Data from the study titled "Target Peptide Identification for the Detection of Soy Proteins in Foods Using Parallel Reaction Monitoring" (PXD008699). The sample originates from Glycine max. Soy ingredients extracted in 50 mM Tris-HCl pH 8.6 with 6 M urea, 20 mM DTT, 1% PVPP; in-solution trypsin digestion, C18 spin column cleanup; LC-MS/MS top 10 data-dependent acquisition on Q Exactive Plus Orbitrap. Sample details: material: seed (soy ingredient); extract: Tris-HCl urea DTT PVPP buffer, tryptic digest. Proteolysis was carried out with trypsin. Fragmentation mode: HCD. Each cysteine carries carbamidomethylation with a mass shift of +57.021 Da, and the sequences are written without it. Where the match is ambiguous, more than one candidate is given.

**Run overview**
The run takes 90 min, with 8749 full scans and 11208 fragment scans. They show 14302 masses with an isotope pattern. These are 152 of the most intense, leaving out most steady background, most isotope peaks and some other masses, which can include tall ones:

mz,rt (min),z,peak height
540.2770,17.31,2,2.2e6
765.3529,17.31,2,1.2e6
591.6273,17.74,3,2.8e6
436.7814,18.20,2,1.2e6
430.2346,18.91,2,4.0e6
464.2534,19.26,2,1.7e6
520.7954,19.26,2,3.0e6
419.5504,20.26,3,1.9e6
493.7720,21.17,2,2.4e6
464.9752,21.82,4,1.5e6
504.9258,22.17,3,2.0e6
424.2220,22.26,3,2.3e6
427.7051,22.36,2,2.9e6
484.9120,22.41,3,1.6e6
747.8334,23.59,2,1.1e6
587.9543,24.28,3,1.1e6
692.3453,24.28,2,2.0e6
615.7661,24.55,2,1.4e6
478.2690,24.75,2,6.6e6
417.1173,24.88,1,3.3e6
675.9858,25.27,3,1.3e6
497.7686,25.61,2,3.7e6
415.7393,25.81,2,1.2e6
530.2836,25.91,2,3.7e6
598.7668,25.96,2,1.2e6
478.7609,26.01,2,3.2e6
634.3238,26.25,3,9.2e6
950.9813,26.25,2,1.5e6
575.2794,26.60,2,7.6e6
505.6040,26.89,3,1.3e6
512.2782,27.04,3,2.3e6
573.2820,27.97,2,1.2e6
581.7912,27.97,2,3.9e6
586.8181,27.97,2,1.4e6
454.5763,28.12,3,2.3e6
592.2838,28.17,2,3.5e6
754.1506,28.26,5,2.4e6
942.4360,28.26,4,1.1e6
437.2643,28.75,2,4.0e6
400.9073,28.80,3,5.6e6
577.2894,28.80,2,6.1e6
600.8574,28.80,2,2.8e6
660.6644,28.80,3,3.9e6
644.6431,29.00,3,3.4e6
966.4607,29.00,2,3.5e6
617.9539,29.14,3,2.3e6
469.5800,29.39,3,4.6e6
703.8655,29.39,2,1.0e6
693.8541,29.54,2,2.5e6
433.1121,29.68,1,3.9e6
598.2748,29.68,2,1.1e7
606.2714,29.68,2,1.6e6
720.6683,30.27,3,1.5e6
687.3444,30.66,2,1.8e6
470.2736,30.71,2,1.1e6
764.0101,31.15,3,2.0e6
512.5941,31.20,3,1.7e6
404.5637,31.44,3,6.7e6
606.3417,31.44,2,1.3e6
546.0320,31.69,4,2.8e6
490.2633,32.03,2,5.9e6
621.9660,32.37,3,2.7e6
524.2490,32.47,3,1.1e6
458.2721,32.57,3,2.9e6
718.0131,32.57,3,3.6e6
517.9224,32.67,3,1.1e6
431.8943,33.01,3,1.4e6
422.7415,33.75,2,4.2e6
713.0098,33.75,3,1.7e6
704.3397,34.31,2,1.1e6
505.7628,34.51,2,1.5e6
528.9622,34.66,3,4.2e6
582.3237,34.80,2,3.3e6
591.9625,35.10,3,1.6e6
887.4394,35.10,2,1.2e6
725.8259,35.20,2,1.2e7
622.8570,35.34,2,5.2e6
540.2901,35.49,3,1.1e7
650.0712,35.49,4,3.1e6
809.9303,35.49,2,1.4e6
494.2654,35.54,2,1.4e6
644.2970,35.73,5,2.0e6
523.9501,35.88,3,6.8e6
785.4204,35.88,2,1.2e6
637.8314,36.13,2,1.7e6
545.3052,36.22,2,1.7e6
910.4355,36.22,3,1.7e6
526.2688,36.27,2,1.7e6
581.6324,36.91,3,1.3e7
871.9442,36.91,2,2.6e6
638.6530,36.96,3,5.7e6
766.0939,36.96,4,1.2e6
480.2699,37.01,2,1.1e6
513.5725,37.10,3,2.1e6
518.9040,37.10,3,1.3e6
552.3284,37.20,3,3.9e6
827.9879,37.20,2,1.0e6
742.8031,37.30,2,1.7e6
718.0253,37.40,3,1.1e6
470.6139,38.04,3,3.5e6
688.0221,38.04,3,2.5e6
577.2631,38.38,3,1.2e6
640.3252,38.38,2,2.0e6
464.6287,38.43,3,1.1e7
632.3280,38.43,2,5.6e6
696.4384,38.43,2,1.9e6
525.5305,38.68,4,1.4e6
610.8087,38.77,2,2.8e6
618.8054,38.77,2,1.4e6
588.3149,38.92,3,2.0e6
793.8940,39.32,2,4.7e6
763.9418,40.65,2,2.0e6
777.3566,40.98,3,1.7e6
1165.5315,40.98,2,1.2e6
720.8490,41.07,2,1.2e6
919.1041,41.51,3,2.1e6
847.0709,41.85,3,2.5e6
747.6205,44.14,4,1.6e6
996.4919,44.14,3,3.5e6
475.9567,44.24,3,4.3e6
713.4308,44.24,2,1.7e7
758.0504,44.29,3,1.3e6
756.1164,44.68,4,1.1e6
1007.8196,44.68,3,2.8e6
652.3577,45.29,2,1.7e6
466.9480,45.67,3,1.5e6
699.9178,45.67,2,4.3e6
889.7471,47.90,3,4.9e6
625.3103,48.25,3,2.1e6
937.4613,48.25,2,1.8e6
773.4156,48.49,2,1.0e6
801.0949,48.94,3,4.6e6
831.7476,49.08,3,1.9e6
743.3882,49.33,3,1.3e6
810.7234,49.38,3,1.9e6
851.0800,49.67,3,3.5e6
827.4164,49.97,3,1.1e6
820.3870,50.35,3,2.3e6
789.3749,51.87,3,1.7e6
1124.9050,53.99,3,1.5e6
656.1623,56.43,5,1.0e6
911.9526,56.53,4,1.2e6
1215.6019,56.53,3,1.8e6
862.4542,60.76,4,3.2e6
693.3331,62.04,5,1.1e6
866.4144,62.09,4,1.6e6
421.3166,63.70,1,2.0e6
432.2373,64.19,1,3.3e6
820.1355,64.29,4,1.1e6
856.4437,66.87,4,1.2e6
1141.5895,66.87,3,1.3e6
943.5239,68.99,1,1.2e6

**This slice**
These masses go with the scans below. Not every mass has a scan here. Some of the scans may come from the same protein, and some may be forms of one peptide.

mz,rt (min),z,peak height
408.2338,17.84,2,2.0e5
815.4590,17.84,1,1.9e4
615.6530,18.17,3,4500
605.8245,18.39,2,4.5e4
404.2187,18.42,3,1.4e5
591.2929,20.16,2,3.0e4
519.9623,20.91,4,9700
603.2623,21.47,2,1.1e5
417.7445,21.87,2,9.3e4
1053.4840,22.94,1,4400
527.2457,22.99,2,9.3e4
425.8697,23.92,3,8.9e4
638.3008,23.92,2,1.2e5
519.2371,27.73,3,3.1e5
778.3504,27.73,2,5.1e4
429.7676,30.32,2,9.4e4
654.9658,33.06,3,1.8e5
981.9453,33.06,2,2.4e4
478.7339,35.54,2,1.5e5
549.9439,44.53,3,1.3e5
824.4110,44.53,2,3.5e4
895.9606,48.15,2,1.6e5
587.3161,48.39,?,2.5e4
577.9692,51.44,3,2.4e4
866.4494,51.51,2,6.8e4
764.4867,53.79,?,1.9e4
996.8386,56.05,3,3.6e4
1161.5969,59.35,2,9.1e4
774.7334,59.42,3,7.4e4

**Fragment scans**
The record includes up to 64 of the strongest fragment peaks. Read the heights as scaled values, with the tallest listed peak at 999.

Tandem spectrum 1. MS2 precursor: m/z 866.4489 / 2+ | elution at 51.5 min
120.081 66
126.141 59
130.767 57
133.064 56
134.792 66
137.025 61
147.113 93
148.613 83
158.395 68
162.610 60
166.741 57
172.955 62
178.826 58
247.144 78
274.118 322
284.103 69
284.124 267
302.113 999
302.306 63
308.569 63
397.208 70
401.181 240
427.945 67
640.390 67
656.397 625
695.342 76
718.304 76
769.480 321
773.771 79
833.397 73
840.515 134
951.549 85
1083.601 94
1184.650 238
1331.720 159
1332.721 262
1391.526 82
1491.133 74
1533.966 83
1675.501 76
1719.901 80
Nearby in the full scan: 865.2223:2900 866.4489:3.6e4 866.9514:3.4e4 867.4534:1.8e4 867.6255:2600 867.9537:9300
Candidates:
1. DWVFTDQALPADLIK | very high
Source protein: Seed linoleate 9S-lipoxygenase-3 (LOX1.3, P09186)
Assigned peaks:
120.081 66 Imm-F
126.141 59 n/a
130.767 57 n/a
133.064 56 n/a
134.792 66 n/a
137.025 61 n/a
147.113 93 y1
148.613 83 n/a
158.395 68 n/a
162.610 60 n/a
166.741 57 n/a
172.955 62 n/a
178.826 58 n/a
247.144 78 int(VF)
274.118 322 a2
284.103 69 b2-H2O
284.124 267 int(PAD)
302.113 999 b2
302.306 63 n/a
308.569 63 n/a
397.208 70 int(LPAD)
401.181 240 b3
427.945 67 n/a
640.390 67 n/a
656.397 625 y6
695.342 76 n/a
718.304 76 n/a
769.480 321 y7
773.771 79 n/a
833.397 73 n/a
840.515 134 y8
951.549 85 y9-NH3
1083.601 94 y10
1184.650 238 y11
1331.720 159 y12
1332.721 262 n/a
1391.526 82 n/a
1491.133 74 n/a
1533.966 83 n/a
1675.501 76 n/a
1719.901 80 n/a

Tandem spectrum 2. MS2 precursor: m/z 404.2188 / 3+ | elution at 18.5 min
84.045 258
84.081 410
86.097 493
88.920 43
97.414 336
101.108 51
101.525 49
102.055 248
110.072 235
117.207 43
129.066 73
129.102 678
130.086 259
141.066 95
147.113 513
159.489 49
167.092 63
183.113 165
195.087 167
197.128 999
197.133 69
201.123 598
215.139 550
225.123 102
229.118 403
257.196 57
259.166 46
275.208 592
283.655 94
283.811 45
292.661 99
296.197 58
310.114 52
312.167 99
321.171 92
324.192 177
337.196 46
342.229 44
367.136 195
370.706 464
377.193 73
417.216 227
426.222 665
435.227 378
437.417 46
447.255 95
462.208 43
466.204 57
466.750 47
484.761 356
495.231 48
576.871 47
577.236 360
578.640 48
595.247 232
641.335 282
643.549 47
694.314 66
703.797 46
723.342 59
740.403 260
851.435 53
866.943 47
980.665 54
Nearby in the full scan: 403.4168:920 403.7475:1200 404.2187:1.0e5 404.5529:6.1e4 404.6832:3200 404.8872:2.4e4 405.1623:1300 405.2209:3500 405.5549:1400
Candidates:
1. ELVEVGHGDKK | very high
Source protein: Seed linoleate 9S-lipoxygenase-3 (LOX1.3, P09186)
Assigned peaks:
84.045 258 Imm-E-H2O
84.081 410 Imm-K-NH3
86.097 493 Imm-L/I
88.920 43 n/a
97.414 336 n/a
101.108 51 Imm-K
101.525 49 n/a
102.055 248 a1
110.072 235 Imm-H
117.207 43 n/a
129.066 73 n/a
129.102 678 y1-H2O
130.086 259 y1-NH3
141.066 95 n/a
147.113 513 y1
159.489 49 n/a
167.092 63 int(GH-CO)
183.113 165 n/a
195.087 167 int(GH)
197.128 999 n/a
197.133 69 n/a
201.123 598 int(VE-CO)
215.139 550 a2
225.123 102 b2-H2O
229.118 403 int(VE)
257.196 57 y2-H2O
259.166 46 n/a
275.208 592 y2
283.655 94 y5-H2O²⁺
283.811 45 n/a
292.661 99 y5²⁺
296.197 58 n/a
310.114 52 int(HGD)
312.167 99 y6-H2O²⁺
321.171 92 y6²⁺
324.192 177 b3-H2O
337.196 46 n/a
342.229 44 n/a
367.136 195 int(GHGD)
370.706 464 y7²⁺
377.193 73 n/a
417.216 227 n/a
426.222 665 y8-H2O²⁺
435.227 378 y8²⁺
437.417 46 n/a
447.255 95 y4
462.208 43 n/a
466.204 57 n/a
466.750 47 n/a
484.761 356 y9²⁺
495.231 48 n/a
576.871 47 n/a
577.236 360 n/a
578.640 48 n/a
595.247 232 n/a
641.335 282 y6
643.549 47 n/a
694.314 66 n/a
703.797 46 n/a
723.342 59 n/a
740.403 260 y7
851.435 53 y8-H2O
866.943 47 n/a
980.665 54 n/a

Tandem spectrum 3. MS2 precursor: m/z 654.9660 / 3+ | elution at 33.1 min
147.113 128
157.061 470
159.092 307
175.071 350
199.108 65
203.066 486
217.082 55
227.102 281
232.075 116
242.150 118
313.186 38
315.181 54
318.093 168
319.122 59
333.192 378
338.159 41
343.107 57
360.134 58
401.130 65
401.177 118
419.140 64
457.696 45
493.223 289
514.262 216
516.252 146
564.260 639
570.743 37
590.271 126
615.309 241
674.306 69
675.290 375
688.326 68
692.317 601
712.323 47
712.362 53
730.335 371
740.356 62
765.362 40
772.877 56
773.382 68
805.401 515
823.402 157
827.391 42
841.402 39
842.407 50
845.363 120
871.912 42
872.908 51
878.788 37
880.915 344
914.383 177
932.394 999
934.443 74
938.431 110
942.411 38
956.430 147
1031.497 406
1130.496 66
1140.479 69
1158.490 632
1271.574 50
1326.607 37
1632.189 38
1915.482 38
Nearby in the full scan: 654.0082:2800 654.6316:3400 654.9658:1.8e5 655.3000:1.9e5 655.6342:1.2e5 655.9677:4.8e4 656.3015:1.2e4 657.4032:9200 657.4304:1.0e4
Candidates:
1. SDDTLREDPELQACWK | very high
Source protein: Seed linoleate 9S-lipoxygenase-3 (LOX1.3, P09186)
Assigned peaks:
147.113 128 y1
157.061 470 n/a
159.092 307 Imm-W
175.071 350 a2
199.108 65 int(PE-CO)
203.066 486 b2
217.082 55 int(DT)
227.102 281 int(PE)
232.075 116 int(AC)
242.150 118 int(LQ)
313.186 38 int(LQA)
315.181 54 y2-H2O
318.093 168 b3
319.122 59 n/a
333.192 378 y2
338.159 41 n/a
343.107 57 n/a
360.134 58 int(QAC)
401.130 65 b4-H2O
401.177 118 int(RED)
419.140 64 b4
457.696 45 b8-H2O²⁺
493.223 289 y3
514.262 216 int(LRED)
516.252 146 y8²⁺
564.260 639 y4
570.743 37 b10-H2O²⁺
590.271 126 n/a
615.309 241 n/a
674.306 69 n/a
675.290 375 y5-NH3
688.326 68 b6
692.317 601 y5
712.323 47 n/a
712.362 53 n/a
730.335 371 n/a
740.356 62 n/a
765.362 40 n/a
772.877 56 y12²⁺
773.382 68 y12²⁺+i
805.401 515 y6
823.402 157 y13²⁺
827.391 42 n/a
841.402 39 n/a
842.407 50 n/a
845.363 120 n/a
871.912 42 y14-H2O²⁺
872.908 51 n/a
878.788 37 n/a
880.915 344 y14²⁺
914.383 177 b8-H2O
932.394 999 b8
934.443 74 y7
938.431 110 y15²⁺
942.411 38 n/a
956.430 147 n/a
1031.497 406 y8
1130.496 66 a10
1140.479 69 b10-H2O
1158.490 632 b10
1271.574 50 b11
1326.607 37 n/a
1632.189 38 n/a
1915.482 38 n/a

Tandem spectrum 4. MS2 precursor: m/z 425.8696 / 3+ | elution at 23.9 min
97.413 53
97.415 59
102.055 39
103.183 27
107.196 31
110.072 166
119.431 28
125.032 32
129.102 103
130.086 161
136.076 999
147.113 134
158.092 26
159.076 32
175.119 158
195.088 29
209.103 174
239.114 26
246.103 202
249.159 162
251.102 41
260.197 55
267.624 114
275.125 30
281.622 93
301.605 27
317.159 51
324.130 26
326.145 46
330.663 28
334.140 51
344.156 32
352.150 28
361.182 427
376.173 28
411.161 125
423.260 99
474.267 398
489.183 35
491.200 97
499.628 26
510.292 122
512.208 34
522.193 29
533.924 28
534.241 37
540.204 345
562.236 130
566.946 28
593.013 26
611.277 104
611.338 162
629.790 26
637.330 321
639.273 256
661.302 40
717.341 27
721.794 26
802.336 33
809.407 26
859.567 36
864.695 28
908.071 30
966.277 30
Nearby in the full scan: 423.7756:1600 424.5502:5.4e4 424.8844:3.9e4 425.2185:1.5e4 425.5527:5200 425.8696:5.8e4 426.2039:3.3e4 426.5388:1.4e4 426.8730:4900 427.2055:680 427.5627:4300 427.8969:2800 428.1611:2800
Candidates:
1. HASDEVYLGER | very high
Source protein: Seed linoleate 9S-lipoxygenase-3 (LOX1.3, P09186)
Assigned peaks:
97.413 53 n/a
97.415 59 n/a
102.055 39 Imm-E
103.183 27 n/a
107.196 31 n/a
110.072 166 Imm-H
119.431 28 n/a
125.032 32 n/a
129.102 103 n/a
130.086 161 n/a
136.076 999 Imm-Y
147.113 134 n/a
158.092 26 y1-NH3
159.076 32 int(AS)
175.119 158 y1
195.088 29 n/a
209.103 174 b2
239.114 26 n/a
246.103 202 n/a
249.159 162 n/a
251.102 41 n/a
260.197 55 n/a
267.624 114 n/a
275.125 30 n/a
281.622 93 n/a
301.605 27 n/a
317.159 51 n/a
324.130 26 n/a
326.145 46 n/a
330.663 28 n/a
334.140 51 n/a
344.156 32 y3-NH3
352.150 28 n/a
361.182 427 y3
376.173 28 n/a
411.161 125 b4
423.260 99 n/a
474.267 398 y4
489.183 35 n/a
491.200 97 n/a
499.628 26 n/a
510.292 122 n/a
512.208 34 a5
522.193 29 b5-H2O
533.924 28 n/a
534.241 37 n/a
540.204 345 b5
562.236 130 n/a
566.946 28 n/a
593.013 26 n/a
611.277 104 a6
611.338 162 n/a
629.790 26 n/a
637.330 321 y5
639.273 256 b6
661.302 40 n/a
717.341 27 n/a
721.794 26 n/a
802.336 33 b7
809.407 26 n/a
859.567 36 n/a
864.695 28 n/a
908.071 30 n/a
966.277 30 n/a

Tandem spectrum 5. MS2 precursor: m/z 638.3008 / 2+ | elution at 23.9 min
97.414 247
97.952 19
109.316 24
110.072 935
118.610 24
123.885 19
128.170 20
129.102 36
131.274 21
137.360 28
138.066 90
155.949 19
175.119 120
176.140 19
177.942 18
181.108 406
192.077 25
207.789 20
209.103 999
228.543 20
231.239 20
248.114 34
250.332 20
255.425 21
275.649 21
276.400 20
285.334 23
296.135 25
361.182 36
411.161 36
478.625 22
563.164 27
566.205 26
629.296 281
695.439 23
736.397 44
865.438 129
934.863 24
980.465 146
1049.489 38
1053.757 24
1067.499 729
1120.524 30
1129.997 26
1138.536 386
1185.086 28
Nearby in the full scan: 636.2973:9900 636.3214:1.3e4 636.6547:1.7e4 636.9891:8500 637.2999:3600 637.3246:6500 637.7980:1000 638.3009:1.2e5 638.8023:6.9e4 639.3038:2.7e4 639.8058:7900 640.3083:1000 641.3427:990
Same neutral mass as scan 4, in a different charge state and at about the same time. The peaks in common include that scan's b2, b4, y1 and y3.
Candidates:
1. HASDEVYLGER | very high
Source protein: Seed linoleate 9S-lipoxygenase-3 (LOX1.3, P09186)
Assigned peaks:
97.414 247 n/a
97.952 19 n/a
109.316 24 n/a
110.072 935 Imm-H
118.610 24 n/a
123.885 19 n/a
128.170 20 n/a
129.102 36 n/a
131.274 21 n/a
137.360 28 n/a
138.066 90 n/a
155.949 19 n/a
175.119 120 y1
176.140 19 n/a
177.942 18 n/a
181.108 406 a2
192.077 25 n/a
207.789 20 n/a
209.103 999 b2
228.543 20 n/a
231.239 20 n/a
248.114 34 n/a
250.332 20 n/a
255.425 21 n/a
275.649 21 n/a
276.400 20 n/a
285.334 23 n/a
296.135 25 b3
361.182 36 y3
411.161 36 b4
478.625 22 n/a
563.164 27 n/a
566.205 26 n/a
629.296 281 p-H2O²⁺
695.439 23 n/a
736.397 44 y6
865.438 129 y7
934.863 24 n/a
980.465 146 y8
1049.489 38 y9-H2O
1053.757 24 n/a
1067.499 729 y9
1120.524 30 y10-H2O
1129.997 26 n/a
1138.536 386 y10
1185.086 28 n/a

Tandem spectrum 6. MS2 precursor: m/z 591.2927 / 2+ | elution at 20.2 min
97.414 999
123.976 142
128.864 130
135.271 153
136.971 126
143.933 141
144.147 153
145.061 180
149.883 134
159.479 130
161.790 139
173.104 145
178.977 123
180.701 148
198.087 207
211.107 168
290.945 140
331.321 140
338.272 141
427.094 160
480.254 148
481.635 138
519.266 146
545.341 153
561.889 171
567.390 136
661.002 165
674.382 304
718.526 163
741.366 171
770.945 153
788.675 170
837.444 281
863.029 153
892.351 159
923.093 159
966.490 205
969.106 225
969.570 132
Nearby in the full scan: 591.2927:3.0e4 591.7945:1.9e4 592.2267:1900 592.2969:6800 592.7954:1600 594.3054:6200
Candidates:
1. GSAEYEELRK | very high
Source protein: Seed linoleate 9S-lipoxygenase-3 (LOX1.3, P09186)
Assigned peaks:
97.414 999 n/a
123.976 142 n/a
128.864 130 n/a
135.271 153 n/a
136.971 126 n/a
143.933 141 n/a
144.147 153 n/a
145.061 180 b2
149.883 134 n/a
159.479 130 n/a
161.790 139 n/a
173.104 145 n/a
178.977 123 n/a
180.701 148 n/a
198.087 207 b3-H2O
211.107 168 n/a
290.945 140 n/a
331.321 140 n/a
338.272 141 n/a
427.094 160 n/a
480.254 148 n/a
481.635 138 n/a
519.266 146 y8²⁺
545.341 153 y4
561.889 171 n/a
567.390 136 n/a
661.002 165 n/a
674.382 304 y5
718.526 163 n/a
741.366 171 n/a
770.945 153 n/a
788.675 170 n/a
837.444 281 y6
863.029 153 n/a
892.351 159 n/a
923.093 159 n/a
966.490 205 y7
969.106 225 n/a
969.570 132 n/a

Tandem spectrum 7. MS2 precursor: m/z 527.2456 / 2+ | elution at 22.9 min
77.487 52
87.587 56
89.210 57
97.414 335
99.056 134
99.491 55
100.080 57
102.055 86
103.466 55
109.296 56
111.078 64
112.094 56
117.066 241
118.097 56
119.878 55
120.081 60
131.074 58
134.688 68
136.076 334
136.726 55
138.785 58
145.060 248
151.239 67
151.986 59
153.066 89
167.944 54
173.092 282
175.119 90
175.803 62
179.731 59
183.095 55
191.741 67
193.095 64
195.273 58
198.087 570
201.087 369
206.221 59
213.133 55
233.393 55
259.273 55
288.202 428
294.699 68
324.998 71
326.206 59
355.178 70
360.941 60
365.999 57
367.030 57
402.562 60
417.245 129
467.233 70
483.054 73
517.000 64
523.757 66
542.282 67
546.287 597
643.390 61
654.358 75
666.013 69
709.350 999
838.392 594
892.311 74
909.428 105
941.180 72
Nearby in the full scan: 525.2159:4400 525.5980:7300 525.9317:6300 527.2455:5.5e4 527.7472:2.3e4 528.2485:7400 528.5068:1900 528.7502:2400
Relative to scan 6, the neutral mass is about 128.09 Da lighter. The peaks in common include scan 6's b2. Shifted by that mass: scan 6's y4 to 417.245 (y3 here), y5 to 546.287 (y4 here), y6 to 709.350 (y5 here), y7 to 838.392 (y6 here).
Candidates:
1. GSAEYEELR | very high
Source protein: Seed linoleate 9S-lipoxygenase-3 (LOX1.3, P09186)
Assigned peaks:
77.487 52 n/a
87.587 56 n/a
89.210 57 n/a
97.414 335 n/a
99.056 134 n/a
99.491 55 n/a
100.080 57 n/a
102.055 86 Imm-E
103.466 55 n/a
109.296 56 n/a
111.078 64 n/a
112.094 56 n/a
117.066 241 a2
118.097 56 n/a
119.878 55 n/a
120.081 60 n/a
131.074 58 n/a
134.688 68 n/a
136.076 334 Imm-Y
136.726 55 n/a
138.785 58 n/a
145.060 248 b2
151.239 67 n/a
151.986 59 n/a
153.066 89 n/a
167.944 54 n/a
173.092 282 int(AE-CO)
175.119 90 y1
175.803 62 n/a
179.731 59 n/a
183.095 55 n/a
191.741 67 n/a
193.095 64 n/a
195.273 58 n/a
198.087 570 b3-H2O
201.087 369 int(AE)
206.221 59 n/a
213.133 55 n/a
233.393 55 n/a
259.273 55 n/a
288.202 428 y2
294.699 68 n/a
324.998 71 n/a
326.206 59 n/a
355.178 70 y5²⁺
360.941 60 n/a
365.999 57 n/a
367.030 57 n/a
402.562 60 n/a
417.245 129 y3
467.233 70 n/a
483.054 73 n/a
517.000 64 n/a
523.757 66 n/a
542.282 67 n/a
546.287 597 y4
643.390 61 n/a
654.358 75 n/a
666.013 69 n/a
709.350 999 y5
838.392 594 y6
892.311 74 n/a
909.428 105 y7
941.180 72 n/a

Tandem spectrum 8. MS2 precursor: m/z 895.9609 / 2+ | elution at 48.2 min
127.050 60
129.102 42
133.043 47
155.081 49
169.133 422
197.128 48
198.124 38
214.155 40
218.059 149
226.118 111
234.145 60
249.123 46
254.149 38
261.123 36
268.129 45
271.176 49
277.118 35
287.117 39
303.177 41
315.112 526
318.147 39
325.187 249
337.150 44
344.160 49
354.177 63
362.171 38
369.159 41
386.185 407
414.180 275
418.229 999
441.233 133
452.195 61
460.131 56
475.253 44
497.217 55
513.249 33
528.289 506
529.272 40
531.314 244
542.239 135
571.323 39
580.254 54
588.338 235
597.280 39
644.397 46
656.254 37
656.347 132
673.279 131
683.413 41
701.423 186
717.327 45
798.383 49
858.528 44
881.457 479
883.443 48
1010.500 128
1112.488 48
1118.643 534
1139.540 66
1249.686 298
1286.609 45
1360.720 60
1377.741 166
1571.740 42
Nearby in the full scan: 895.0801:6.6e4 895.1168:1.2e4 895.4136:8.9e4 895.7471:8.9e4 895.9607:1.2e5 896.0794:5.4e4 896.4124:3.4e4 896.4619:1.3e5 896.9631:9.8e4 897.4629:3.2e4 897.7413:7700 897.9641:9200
Candidates:
1. CGPVQMPYTLLLPSSK | very high
Source protein: Seed linoleate 9S-lipoxygenase-3 (LOX1.3, P09186)
Assigned peaks:
127.050 60 n/a
129.102 42 y1-H2O
133.043 47 a1
155.081 49 int(GP)
169.133 422 int(PV-CO)
197.128 48 int(PV)
198.124 38 n/a
214.155 40 n/a
218.059 149 b2
226.118 111 n/a
234.145 60 y2
249.123 46 n/a
254.149 38 int(GPV)
261.123 36 int(PY)
268.129 45 n/a
271.176 49 n/a
277.118 35 n/a
287.117 39 a3
303.177 41 n/a
315.112 526 b3
318.147 39 n/a
325.187 249 int(PVQ)
337.150 44 n/a
344.160 49 int(PYT-H2O)
354.177 63 n/a
362.171 38 int(PYT)
369.159 41 n/a
386.185 407 a4
414.180 275 b4
418.229 999 y4
441.233 133 n/a
452.195 61 n/a
460.131 56 n/a
475.253 44 int(PYTL)
497.217 55 n/a
513.249 33 n/a
528.289 506 n/a
529.272 40 n/a
531.314 244 y5
542.239 135 b5
571.323 39 n/a
580.254 54 n/a
588.338 235 int(PYTLL)
597.280 39 n/a
644.397 46 y6
656.254 37 b6-NH3
656.347 132 n/a
673.279 131 b6
683.413 41 n/a
701.423 186 int(PYTLLL)
717.327 45 n/a
798.383 49 n/a
858.528 44 y8
881.457 479 n/a
883.443 48 n/a
1010.500 128 n/a
1112.488 48 n/a
1118.643 534 y10
1139.540 66 n/a
1249.686 298 y11
1286.609 45 n/a
1360.720 60 y12-NH3
1377.741 166 y12
1571.740 42 n/a
Looks chimeric with: GIFGM(+15.99)IYPGCPSTFEEPQQPQQR, charge 3, m/z 895.08; its peaks: 303.177 y2; 528.289 y4; 656.347 y5; 798.383 b7; 881.457 y7; 1010.500 y8; 1112.488 b10; 1139.540 y9; 1286.609 y10; 1571.740 y13

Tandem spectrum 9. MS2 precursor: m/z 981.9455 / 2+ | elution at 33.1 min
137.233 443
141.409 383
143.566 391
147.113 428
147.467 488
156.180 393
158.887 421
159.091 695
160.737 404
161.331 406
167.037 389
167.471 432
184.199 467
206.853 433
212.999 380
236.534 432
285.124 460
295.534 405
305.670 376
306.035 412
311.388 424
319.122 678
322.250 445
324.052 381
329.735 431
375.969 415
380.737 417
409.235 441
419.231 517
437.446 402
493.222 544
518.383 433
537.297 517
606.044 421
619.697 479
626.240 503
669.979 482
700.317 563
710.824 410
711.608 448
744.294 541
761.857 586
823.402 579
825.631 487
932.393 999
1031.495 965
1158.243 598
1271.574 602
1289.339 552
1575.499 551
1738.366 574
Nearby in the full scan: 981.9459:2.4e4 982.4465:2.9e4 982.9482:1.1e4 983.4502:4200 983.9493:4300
Same neutral mass as scan 3, in a different charge state and at about the same time. Shared peaks include scan 3's b8, b11, y1, y3, y8 and y13²⁺.
Candidates:
1. SDDTLREDPELQACWK | high
Source protein: Seed linoleate 9S-lipoxygenase-3 (LOX1.3, P09186)
Assigned peaks:
137.233 443 n/a
141.409 383 n/a
143.566 391 n/a
147.113 428 y1
147.467 488 n/a
156.180 393 n/a
158.887 421 n/a
159.091 695 Imm-W
160.737 404 n/a
161.331 406 n/a
167.037 389 n/a
167.471 432 n/a
184.199 467 n/a
206.853 433 n/a
212.999 380 n/a
236.534 432 n/a
285.124 460 n/a
295.534 405 n/a
305.670 376 n/a
306.035 412 n/a
311.388 424 n/a
319.122 678 n/a
322.250 445 n/a
324.052 381 n/a
329.735 431 n/a
375.969 415 n/a
380.737 417 n/a
409.235 441 n/a
419.231 517 n/a
437.446 402 n/a
493.222 544 y3
518.383 433 n/a
537.297 517 n/a
606.044 421 n/a
619.697 479 n/a
626.240 503 n/a
669.979 482 n/a
700.317 563 b12²⁺
710.824 410 n/a
711.608 448 n/a
744.294 541 n/a
761.857 586 n/a
823.402 579 y13²⁺
825.631 487 n/a
932.393 999 b8
1031.495 965 y8
1158.243 598 n/a
1271.574 602 b11
1289.339 552 n/a
1575.499 551 n/a
1738.366 574 n/a

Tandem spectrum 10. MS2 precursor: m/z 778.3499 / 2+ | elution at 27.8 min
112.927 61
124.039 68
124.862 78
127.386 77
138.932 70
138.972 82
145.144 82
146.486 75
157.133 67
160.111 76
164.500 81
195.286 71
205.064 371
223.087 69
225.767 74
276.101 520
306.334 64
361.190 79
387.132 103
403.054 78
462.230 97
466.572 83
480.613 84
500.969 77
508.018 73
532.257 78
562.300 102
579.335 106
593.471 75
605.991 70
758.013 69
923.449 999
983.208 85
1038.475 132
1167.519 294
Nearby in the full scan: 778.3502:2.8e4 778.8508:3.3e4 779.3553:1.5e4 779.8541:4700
Candidates:
1. GM(+15.99)AIEDPSCPHGIR | high
Source protein: Seed linoleate 9S-lipoxygenase-3 (LOX1.3, P09186)
Assigned peaks:
112.927 61 n/a
124.039 68 n/a
124.862 78 n/a
127.386 77 n/a
138.932 70 n/a
138.972 82 n/a
145.144 82 n/a
146.486 75 n/a
157.133 67 n/a
160.111 76 n/a
164.500 81 n/a
195.286 71 n/a
205.064 371 b2
223.087 69 n/a
225.767 74 n/a
276.101 520 b3
306.334 64 n/a
361.190 79 n/a
387.132 103 n/a
403.054 78 n/a
462.230 97 y8²⁺
466.572 83 n/a
480.613 84 n/a
500.969 77 n/a
508.018 73 n/a
532.257 78 n/a
562.300 102 n/a
579.335 106 y5
593.471 75 n/a
605.991 70 n/a
758.013 69 n/a
923.449 999 y8
983.208 85 n/a
1038.475 132 y9
1167.519 294 y10

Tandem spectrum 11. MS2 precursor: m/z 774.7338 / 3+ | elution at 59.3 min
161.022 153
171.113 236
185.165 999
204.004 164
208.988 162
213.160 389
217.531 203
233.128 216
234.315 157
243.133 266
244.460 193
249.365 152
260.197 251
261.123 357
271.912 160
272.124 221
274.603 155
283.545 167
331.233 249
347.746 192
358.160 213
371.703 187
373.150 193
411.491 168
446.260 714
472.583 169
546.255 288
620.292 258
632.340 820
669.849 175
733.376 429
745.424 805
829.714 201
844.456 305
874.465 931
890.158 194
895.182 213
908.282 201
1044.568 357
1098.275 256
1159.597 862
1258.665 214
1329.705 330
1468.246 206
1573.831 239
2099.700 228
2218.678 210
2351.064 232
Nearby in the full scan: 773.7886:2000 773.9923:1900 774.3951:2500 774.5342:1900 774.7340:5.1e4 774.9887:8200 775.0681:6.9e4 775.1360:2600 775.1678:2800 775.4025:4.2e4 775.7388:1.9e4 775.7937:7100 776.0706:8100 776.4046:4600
Candidates:
1. LVIEDYPYAVDGLEIWDAIK | very high
Source protein: Seed linoleate 9S-lipoxygenase-3 (LOX1.3, P09186) (or a close relative)
Assigned peaks:
161.022 153 n/a
171.113 236 int(AV)
185.165 999 a2
204.004 164 n/a
208.988 162 n/a
213.160 389 b2
217.531 203 n/a
233.128 216 int(YP-CO)
234.315 157 n/a
243.133 266 int(IE)
244.460 193 n/a
249.365 152 n/a
260.197 251 y2
261.123 357 int(YP)
271.912 160 n/a
272.124 221 int(VDG)
274.603 155 n/a
283.545 167 n/a
331.233 249 y3
347.746 192 n/a
358.160 213 int(IED)
371.703 187 n/a
373.150 193 int(WDA)
411.491 168 n/a
446.260 714 y4
472.583 169 n/a
546.255 288 int(PYAVD)
620.292 258 n/a
632.340 820 y5
669.849 175 n/a
733.376 429 b6
745.424 805 y6
829.714 201 n/a
844.456 305 n/a
874.465 931 y7
890.158 194 n/a
895.182 213 n/a
908.282 201 n/a
1044.568 357 y9
1098.275 256 n/a
1159.597 862 y10
1258.665 214 y11
1329.705 330 y12
1468.246 206 n/a
1573.831 239 n/a
2099.700 228 n/a
2218.678 210 n/a
2351.064 232 n/a

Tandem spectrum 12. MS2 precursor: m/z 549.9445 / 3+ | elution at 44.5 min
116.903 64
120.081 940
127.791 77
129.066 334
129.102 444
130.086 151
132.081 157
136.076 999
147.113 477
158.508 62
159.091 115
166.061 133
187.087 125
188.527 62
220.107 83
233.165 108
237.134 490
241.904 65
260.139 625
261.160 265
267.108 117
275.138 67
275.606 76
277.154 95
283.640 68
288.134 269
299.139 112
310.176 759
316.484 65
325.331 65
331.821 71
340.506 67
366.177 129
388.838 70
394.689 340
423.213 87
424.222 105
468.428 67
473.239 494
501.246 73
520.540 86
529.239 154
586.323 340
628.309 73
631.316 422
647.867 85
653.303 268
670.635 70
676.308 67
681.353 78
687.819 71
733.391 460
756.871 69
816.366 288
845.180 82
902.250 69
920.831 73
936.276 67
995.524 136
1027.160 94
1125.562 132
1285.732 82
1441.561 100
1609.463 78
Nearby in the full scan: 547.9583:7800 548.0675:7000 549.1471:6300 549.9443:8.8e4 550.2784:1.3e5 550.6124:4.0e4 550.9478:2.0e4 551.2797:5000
Candidates:
1. TWVHEYVFLYYK | very high
Source protein: Seed linoleate 9S-lipoxygenase-3 (LOX1.3, P09186)
Assigned peaks:
116.903 64 n/a
120.081 940 Imm-F
127.791 77 n/a
129.066 334 n/a
129.102 444 y1-H2O
130.086 151 y1-NH3
132.081 157 n/a
136.076 999 Imm-Y
147.113 477 y1
158.508 62 n/a
159.091 115 Imm-W
166.061 133 n/a
187.087 125 n/a
188.527 62 n/a
220.107 83 n/a
233.165 108 int(FL-CO)
237.134 490 int(VH)
241.904 65 n/a
260.139 625 a2
261.160 265 int(FL)
267.108 117 int(HE)
275.138 67 n/a
275.606 76 n/a
277.154 95 int(LY)
283.640 68 n/a
288.134 269 b2
299.139 112 n/a
310.176 759 y2
316.484 65 n/a
325.331 65 n/a
331.821 71 n/a
340.506 67 n/a
366.177 129 int(VHE)
388.838 70 n/a
394.689 340 n/a
423.213 87 int(WVH)
424.222 105 int(FLY)
468.428 67 n/a
473.239 494 y3
501.246 73 n/a
520.540 86 n/a
529.239 154 int(VHEY)
586.323 340 y4
628.309 73 n/a
631.316 422 y9²⁺
647.867 85 n/a
653.303 268 b5
670.635 70 n/a
676.308 67 n/a
681.353 78 n/a
687.819 71 n/a
733.391 460 y5
756.871 69 n/a
816.366 288 b6
845.180 82 n/a
902.250 69 n/a
920.831 73 n/a
936.276 67 n/a
995.524 136 y7
1027.160 94 n/a
1125.562 132 n/a
1285.732 82 n/a
1441.561 100 n/a
1609.463 78 n/a

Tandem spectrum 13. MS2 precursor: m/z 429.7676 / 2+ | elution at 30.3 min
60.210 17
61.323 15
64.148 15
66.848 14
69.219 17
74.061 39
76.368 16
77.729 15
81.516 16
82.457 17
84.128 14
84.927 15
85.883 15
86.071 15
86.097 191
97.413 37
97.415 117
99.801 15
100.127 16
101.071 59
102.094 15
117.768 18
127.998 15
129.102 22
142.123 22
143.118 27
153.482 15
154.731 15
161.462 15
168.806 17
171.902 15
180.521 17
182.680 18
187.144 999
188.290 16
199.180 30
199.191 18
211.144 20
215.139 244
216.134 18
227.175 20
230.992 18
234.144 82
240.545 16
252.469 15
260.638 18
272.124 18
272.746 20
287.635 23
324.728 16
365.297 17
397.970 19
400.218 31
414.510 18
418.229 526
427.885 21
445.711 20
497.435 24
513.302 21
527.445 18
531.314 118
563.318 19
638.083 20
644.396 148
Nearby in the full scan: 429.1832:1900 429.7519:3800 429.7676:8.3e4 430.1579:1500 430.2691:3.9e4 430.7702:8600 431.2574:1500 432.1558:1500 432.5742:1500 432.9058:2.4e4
Against scan 8, this peptide measures about 932.39 Da lighter. Recurring here: that scan's y2, y4, y5 and y6.
Candidates:
1. TLLLPSSK | high
Source protein: Seed linoleate 9S-lipoxygenase-3 (LOX1.3, P09186)
Assigned peaks:
60.210 17 n/a
61.323 15 n/a
64.148 15 n/a
66.848 14 n/a
69.219 17 n/a
74.061 39 a1
76.368 16 n/a
77.729 15 n/a
81.516 16 n/a
82.457 17 n/a
84.128 14 n/a
84.927 15 n/a
85.883 15 n/a
86.071 15 n/a
86.097 191 Imm-L/I
97.413 37 n/a
97.415 117 n/a
99.801 15 n/a
100.127 16 n/a
101.071 59 n/a
102.094 15 n/a
117.768 18 n/a
127.998 15 n/a
129.102 22 y1-H2O
142.123 22 n/a
143.118 27 n/a
153.482 15 n/a
154.731 15 n/a
161.462 15 n/a
168.806 17 n/a
171.902 15 n/a
180.521 17 n/a
182.680 18 n/a
187.144 999 a2
188.290 16 n/a
199.180 30 int(LL-CO)
199.191 18 n/a
211.144 20 int(LP)
215.139 244 b2
216.134 18 y2-H2O
227.175 20 int(LL)
230.992 18 n/a
234.144 82 y2
240.545 16 n/a
252.469 15 n/a
260.638 18 n/a
272.124 18 int(PSS)
272.746 20 n/a
287.635 23 n/a
324.728 16 n/a
365.297 17 n/a
397.970 19 n/a
400.218 31 y4-H2O
414.510 18 n/a
418.229 526 y4
427.885 21 n/a
445.711 20 n/a
497.435 24 n/a
513.302 21 y5-H2O
527.445 18 n/a
531.314 118 y5
563.318 19 n/a
638.083 20 n/a
644.396 148 y6

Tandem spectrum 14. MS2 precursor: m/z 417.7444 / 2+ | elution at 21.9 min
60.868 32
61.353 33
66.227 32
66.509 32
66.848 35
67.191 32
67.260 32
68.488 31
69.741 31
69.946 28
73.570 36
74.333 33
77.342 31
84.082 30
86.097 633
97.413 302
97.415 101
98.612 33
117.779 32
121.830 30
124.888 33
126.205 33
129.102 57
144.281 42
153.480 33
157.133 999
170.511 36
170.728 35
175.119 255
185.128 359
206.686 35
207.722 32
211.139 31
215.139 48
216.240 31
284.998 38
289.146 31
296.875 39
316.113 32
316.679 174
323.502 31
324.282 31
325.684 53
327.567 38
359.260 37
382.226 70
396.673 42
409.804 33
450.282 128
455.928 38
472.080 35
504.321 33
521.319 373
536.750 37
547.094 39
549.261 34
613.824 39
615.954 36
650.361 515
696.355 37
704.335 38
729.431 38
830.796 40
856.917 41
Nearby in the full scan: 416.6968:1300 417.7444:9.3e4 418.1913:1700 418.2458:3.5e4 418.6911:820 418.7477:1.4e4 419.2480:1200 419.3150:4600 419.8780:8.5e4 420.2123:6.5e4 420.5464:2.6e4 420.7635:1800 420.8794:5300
Candidates:
1. ALEAFKR | moderate
Source protein: Seed linoleate 9S-lipoxygenase-3 (LOX1.3, P09186) (or a close relative), if the peptide is right
Assigned peaks:
60.868 32 n/a
61.353 33 n/a
66.227 32 n/a
66.509 32 n/a
66.848 35 n/a
67.191 32 n/a
67.260 32 n/a
68.488 31 n/a
69.741 31 n/a
69.946 28 n/a
73.570 36 n/a
74.333 33 n/a
77.342 31 n/a
84.082 30 Imm-K-NH3
86.097 633 Imm-L/I
97.413 302 n/a
97.415 101 n/a
98.612 33 n/a
117.779 32 n/a
121.830 30 n/a
124.888 33 n/a
126.205 33 n/a
129.102 57 n/a
144.281 42 n/a
153.480 33 n/a
157.133 999 a2
170.511 36 n/a
170.728 35 n/a
175.119 255 y1
185.128 359 b2
206.686 35 n/a
207.722 32 n/a
211.139 31 n/a
215.139 48 n/a
216.240 31 n/a
284.998 38 n/a
289.146 31 n/a
296.875 39 n/a
316.113 32 n/a
316.679 174 y5-H2O²⁺
323.502 31 n/a
324.282 31 n/a
325.684 53 y5²⁺
327.567 38 n/a
359.260 37 n/a
382.226 70 y6²⁺
396.673 42 n/a
409.804 33 n/a
450.282 128 y3
455.928 38 n/a
472.080 35 n/a
504.321 33 n/a
521.319 373 y4
536.750 37 n/a
547.094 39 n/a
549.261 34 n/a
613.824 39 n/a
615.954 36 n/a
650.361 515 y5
696.355 37 n/a
704.335 38 n/a
729.431 38 n/a
830.796 40 n/a
856.917 41 n/a

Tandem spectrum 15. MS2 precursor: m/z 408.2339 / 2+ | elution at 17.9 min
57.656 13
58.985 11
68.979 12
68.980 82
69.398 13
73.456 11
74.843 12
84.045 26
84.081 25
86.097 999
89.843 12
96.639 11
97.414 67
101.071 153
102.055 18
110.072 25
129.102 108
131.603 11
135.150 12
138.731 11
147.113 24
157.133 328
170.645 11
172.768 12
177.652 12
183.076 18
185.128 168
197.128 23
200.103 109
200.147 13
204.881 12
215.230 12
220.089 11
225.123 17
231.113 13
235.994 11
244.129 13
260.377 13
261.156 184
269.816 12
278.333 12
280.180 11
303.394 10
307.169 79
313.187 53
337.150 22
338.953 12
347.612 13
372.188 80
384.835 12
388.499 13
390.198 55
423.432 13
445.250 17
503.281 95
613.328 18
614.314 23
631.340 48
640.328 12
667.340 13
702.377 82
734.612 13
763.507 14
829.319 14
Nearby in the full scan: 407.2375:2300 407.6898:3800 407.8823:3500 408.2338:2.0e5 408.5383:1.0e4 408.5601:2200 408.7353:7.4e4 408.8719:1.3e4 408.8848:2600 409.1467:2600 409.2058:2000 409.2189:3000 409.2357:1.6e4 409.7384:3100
Candidates:
1. LAQIENK | very high
Source protein: Seed linoleate 9S-lipoxygenase-3 (LOX1.3, P09186)
Assigned peaks:
57.656 13 n/a
58.985 11 n/a
68.979 12 n/a
68.980 82 n/a
69.398 13 n/a
73.456 11 n/a
74.843 12 n/a
84.045 26 Imm-E-H2O
84.081 25 Imm-K-NH3
86.097 999 Imm-L/I
89.843 12 n/a
96.639 11 n/a
97.414 67 n/a
101.071 153 Imm-Q
102.055 18 Imm-E
110.072 25 n/a
129.102 108 y1-H2O
131.603 11 n/a
135.150 12 n/a
138.731 11 n/a
147.113 24 y1
157.133 328 a2
170.645 11 n/a
172.768 12 n/a
177.652 12 n/a
183.076 18 n/a
185.128 168 b2
197.128 23 n/a
200.103 109 int(AQ)
200.147 13 n/a
204.881 12 n/a
215.230 12 n/a
220.089 11 n/a
225.123 17 n/a
231.113 13 n/a
235.994 11 n/a
244.129 13 y2-NH3
260.377 13 n/a
261.156 184 y2
269.816 12 n/a
278.333 12 n/a
280.180 11 n/a
303.394 10 n/a
307.169 79 y5-H2O²⁺
313.187 53 b3
337.150 22 n/a
338.953 12 n/a
347.612 13 n/a
372.188 80 y3-H2O
384.835 12 n/a
388.499 13 n/a
390.198 55 y3
423.432 13 n/a
445.250 17 n/a
503.281 95 y4
613.328 18 y5-H2O
614.314 23 y5-NH3
631.340 48 y5
640.328 12 n/a
667.340 13 n/a
702.377 82 y6
734.612 13 n/a
763.507 14 n/a
829.319 14 n/a

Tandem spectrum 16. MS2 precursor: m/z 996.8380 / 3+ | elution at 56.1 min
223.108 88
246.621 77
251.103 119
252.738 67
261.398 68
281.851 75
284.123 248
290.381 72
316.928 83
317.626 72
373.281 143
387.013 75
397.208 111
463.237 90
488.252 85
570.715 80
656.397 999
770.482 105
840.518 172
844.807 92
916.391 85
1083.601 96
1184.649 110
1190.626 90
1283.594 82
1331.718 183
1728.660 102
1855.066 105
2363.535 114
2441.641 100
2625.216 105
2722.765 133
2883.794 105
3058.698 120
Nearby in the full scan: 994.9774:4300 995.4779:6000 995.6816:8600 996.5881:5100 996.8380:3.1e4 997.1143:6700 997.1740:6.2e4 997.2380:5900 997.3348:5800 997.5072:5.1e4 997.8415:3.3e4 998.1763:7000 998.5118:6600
Against scan 1, the neutral mass is about 1256.61 Da heavier. Recurring here: that scan's y6, y8, y10, y11 and y12.
Candidates:
1. YSVEMSAVVYKDWVFTDQALPADLIK | high
Source protein: Seed linoleate 9S-lipoxygenase-3 (LOX1.3, P09186)
Assigned peaks:
223.108 88 a2
246.621 77 n/a
251.103 119 b2
252.738 67 n/a
261.398 68 n/a
281.851 75 n/a
284.123 248 int(PAD)
290.381 72 n/a
316.928 83 n/a
317.626 72 n/a
373.281 143 y3
387.013 75 n/a
397.208 111 int(LPAD)
463.237 90 n/a
488.252 85 n/a
570.715 80 n/a
656.397 999 y6
770.482 105 n/a
840.518 172 y8
844.807 92 n/a
916.391 85 n/a
1083.601 96 y10
1184.649 110 y11
1190.626 90 n/a
1283.594 82 n/a
1331.718 183 y12
1728.660 102 n/a
1855.066 105 n/a
2363.535 114 n/a
2441.641 100 n/a
2625.216 105 n/a
2722.765 133 n/a
2883.794 105 n/a
3058.698 120 n/a

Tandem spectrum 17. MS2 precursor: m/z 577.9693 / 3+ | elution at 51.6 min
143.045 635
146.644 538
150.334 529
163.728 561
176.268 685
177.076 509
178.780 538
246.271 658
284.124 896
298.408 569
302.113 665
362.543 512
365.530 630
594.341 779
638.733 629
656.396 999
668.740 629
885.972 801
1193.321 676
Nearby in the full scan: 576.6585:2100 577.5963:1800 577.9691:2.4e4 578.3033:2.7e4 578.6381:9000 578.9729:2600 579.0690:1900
Candidates:
1. DWVFTDQALPADLIK | low
Source protein: Seed linoleate 9S-lipoxygenase-3 (LOX1.3, P09186), if the peptide is right
Assigned peaks:
143.045 635 n/a
146.644 538 n/a
150.334 529 n/a
163.728 561 n/a
176.268 685 n/a
177.076 509 n/a
178.780 538 n/a
246.271 658 n/a
284.124 896 n/a
298.408 569 n/a
302.113 665 b2
362.543 512 n/a
365.530 630 n/a
594.341 779 n/a
638.733 629 n/a
656.396 999 y6
668.740 629 n/a
885.972 801 n/a
1193.321 676 n/a

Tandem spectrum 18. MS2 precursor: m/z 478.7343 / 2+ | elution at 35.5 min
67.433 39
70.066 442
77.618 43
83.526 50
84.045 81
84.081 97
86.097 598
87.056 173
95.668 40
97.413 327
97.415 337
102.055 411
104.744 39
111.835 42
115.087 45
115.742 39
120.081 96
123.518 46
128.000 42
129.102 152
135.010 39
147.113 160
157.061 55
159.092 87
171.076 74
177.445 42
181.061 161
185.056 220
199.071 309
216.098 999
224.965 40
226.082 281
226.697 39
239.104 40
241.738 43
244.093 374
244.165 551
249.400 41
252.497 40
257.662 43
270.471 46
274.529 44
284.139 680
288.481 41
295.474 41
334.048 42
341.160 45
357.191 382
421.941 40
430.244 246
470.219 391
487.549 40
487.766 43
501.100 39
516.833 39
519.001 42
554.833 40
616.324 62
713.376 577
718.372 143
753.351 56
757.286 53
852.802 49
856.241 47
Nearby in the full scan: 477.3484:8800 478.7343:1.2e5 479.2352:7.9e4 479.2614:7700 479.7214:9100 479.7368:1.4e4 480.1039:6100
Candidates:
1. NEPWWPK | very high
Source protein: Seed linoleate 9S-lipoxygenase-3 (LOX1.3, P09186)
Assigned peaks:
67.433 39 n/a
70.066 442 Imm-P
77.618 43 n/a
83.526 50 n/a
84.045 81 Imm-E-H2O
84.081 97 Imm-K-NH3
86.097 598 n/a
87.056 173 a1
95.668 40 n/a
97.413 327 n/a
97.415 337 n/a
102.055 411 Imm-E
104.744 39 n/a
111.835 42 n/a
115.087 45 n/a
115.742 39 n/a
120.081 96 n/a
123.518 46 n/a
128.000 42 n/a
129.102 152 y1-H2O
135.010 39 n/a
147.113 160 y1
157.061 55 n/a
159.092 87 Imm-W
171.076 74 n/a
177.445 42 n/a
181.061 161 n/a
185.056 220 n/a
199.071 309 n/a
216.098 999 a2
224.965 40 n/a
226.082 281 b2-H2O
226.697 39 n/a
239.104 40 n/a
241.738 43 n/a
244.093 374 b2
244.165 551 y2
249.400 41 n/a
252.497 40 n/a
257.662 43 n/a
270.471 46 n/a
274.529 44 n/a
284.139 680 int(PW)
288.481 41 n/a
295.474 41 n/a
334.048 42 n/a
341.160 45 n/a
357.191 382 y5²⁺
421.941 40 n/a
430.244 246 y3
470.219 391 p-NH3²⁺
487.549 40 n/a
487.766 43 n/a
501.100 39 n/a
516.833 39 n/a
519.001 42 n/a
554.833 40 n/a
616.324 62 y4
713.376 577 y5
718.372 143 n/a
753.351 56 n/a
757.286 53 n/a
852.802 49 n/a
856.241 47 n/a

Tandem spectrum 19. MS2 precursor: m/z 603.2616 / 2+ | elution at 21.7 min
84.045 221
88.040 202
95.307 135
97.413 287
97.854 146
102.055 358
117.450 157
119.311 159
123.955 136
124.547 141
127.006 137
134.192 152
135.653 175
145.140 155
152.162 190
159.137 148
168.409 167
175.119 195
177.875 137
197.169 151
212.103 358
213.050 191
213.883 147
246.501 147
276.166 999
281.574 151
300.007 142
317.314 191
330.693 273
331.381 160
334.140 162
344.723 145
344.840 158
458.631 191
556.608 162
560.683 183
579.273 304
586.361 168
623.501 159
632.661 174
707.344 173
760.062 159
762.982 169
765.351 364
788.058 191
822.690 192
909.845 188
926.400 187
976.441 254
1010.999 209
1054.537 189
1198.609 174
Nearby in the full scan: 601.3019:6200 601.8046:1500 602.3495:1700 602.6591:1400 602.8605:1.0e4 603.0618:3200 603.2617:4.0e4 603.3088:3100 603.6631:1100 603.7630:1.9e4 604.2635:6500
Candidates:
1. DNPNWTSDTR | very high
Source protein: Seed linoleate 9S-lipoxygenase-3 (LOX1.3, P09186)
Assigned peaks:
84.045 221 n/a
88.040 202 a1
95.307 135 n/a
97.413 287 n/a
97.854 146 n/a
102.055 358 n/a
117.450 157 n/a
119.311 159 n/a
123.955 136 n/a
124.547 141 n/a
127.006 137 n/a
134.192 152 n/a
135.653 175 n/a
145.140 155 n/a
152.162 190 n/a
159.137 148 n/a
168.409 167 n/a
175.119 195 y1
177.875 137 n/a
197.169 151 n/a
212.103 358 n/a
213.050 191 b2-NH3
213.883 147 n/a
246.501 147 n/a
276.166 999 y2
281.574 151 n/a
300.007 142 n/a
317.314 191 n/a
330.693 273 n/a
331.381 160 n/a
334.140 162 n/a
344.723 145 n/a
344.840 158 n/a
458.631 191 n/a
556.608 162 n/a
560.683 183 n/a
579.273 304 y5
586.361 168 n/a
623.501 159 n/a
632.661 174 n/a
707.344 173 n/a
760.062 159 n/a
762.982 169 n/a
765.351 364 y6
788.058 191 n/a
822.690 192 n/a
909.845 188 n/a
926.400 187 n/a
976.441 254 y8
1010.999 209 n/a
1054.537 189 n/a
1198.609 174 n/a

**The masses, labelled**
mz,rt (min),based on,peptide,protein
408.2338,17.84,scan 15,LAQIENK,LOX1.3
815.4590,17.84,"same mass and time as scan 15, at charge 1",LAQIENK,LOX1.3
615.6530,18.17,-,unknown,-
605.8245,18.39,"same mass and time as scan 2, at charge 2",ELVEVGHGDKK,LOX1.3
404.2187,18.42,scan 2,ELVEVGHGDKK,LOX1.3
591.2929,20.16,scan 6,GSAEYEELRK,LOX1.3
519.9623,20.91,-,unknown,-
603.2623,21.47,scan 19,DNPNWTSDTR,LOX1.3
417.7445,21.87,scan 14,ALEAFKR (uncertain),"LOX1.3 (or a close relative), if the peptide is right"
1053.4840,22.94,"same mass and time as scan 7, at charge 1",GSAEYEELR,LOX1.3
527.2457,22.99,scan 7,GSAEYEELR,LOX1.3
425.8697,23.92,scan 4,HASDEVYLGER,LOX1.3
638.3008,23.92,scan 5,HASDEVYLGER,LOX1.3
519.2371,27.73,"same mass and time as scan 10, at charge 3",GM(+15.99)AIEDPSCPHGIR,LOX1.3
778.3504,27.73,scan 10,GM(+15.99)AIEDPSCPHGIR,LOX1.3
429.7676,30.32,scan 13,TLLLPSSK,LOX1.3
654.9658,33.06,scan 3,SDDTLREDPELQACWK,LOX1.3
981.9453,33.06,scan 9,SDDTLREDPELQACWK,LOX1.3
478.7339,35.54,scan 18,NEPWWPK,LOX1.3
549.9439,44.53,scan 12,TWVHEYVFLYYK,LOX1.3
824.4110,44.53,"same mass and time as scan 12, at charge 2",TWVHEYVFLYYK,LOX1.3
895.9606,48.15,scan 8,CGPVQMPYTLLLPSSK,LOX1.3
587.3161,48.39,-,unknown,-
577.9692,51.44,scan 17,DWVFTDQALPADLIK (uncertain),"LOX1.3, if the peptide is right"
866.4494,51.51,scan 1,DWVFTDQALPADLIK,LOX1.3
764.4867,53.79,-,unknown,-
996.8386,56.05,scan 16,YSVEMSAVVYKDWVFTDQALPADLIK,LOX1.3
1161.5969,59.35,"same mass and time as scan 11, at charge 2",LVIEDYPYAVDGLEIWDAIK,LOX1.3 (or a close relative)
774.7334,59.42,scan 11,LVIEDYPYAVDGLEIWDAIK,LOX1.3 (or a close relative)

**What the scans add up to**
- Scans 1, 2, 3, 4, 5, 6, 7, 8, 9, 10, 11, 12, 13, 15, 16, 18 and 19: 15 peptides of Seed linoleate 9S-lipoxygenase-3 (LOX1.3, P09186). These scans cover residues 581-606, 608-687, 738-747, 776-796, 808-814 and 828-843 of its 857 residues. 1 of the peptides could also come from a close relative. Scans 14 and 17 may belong here too.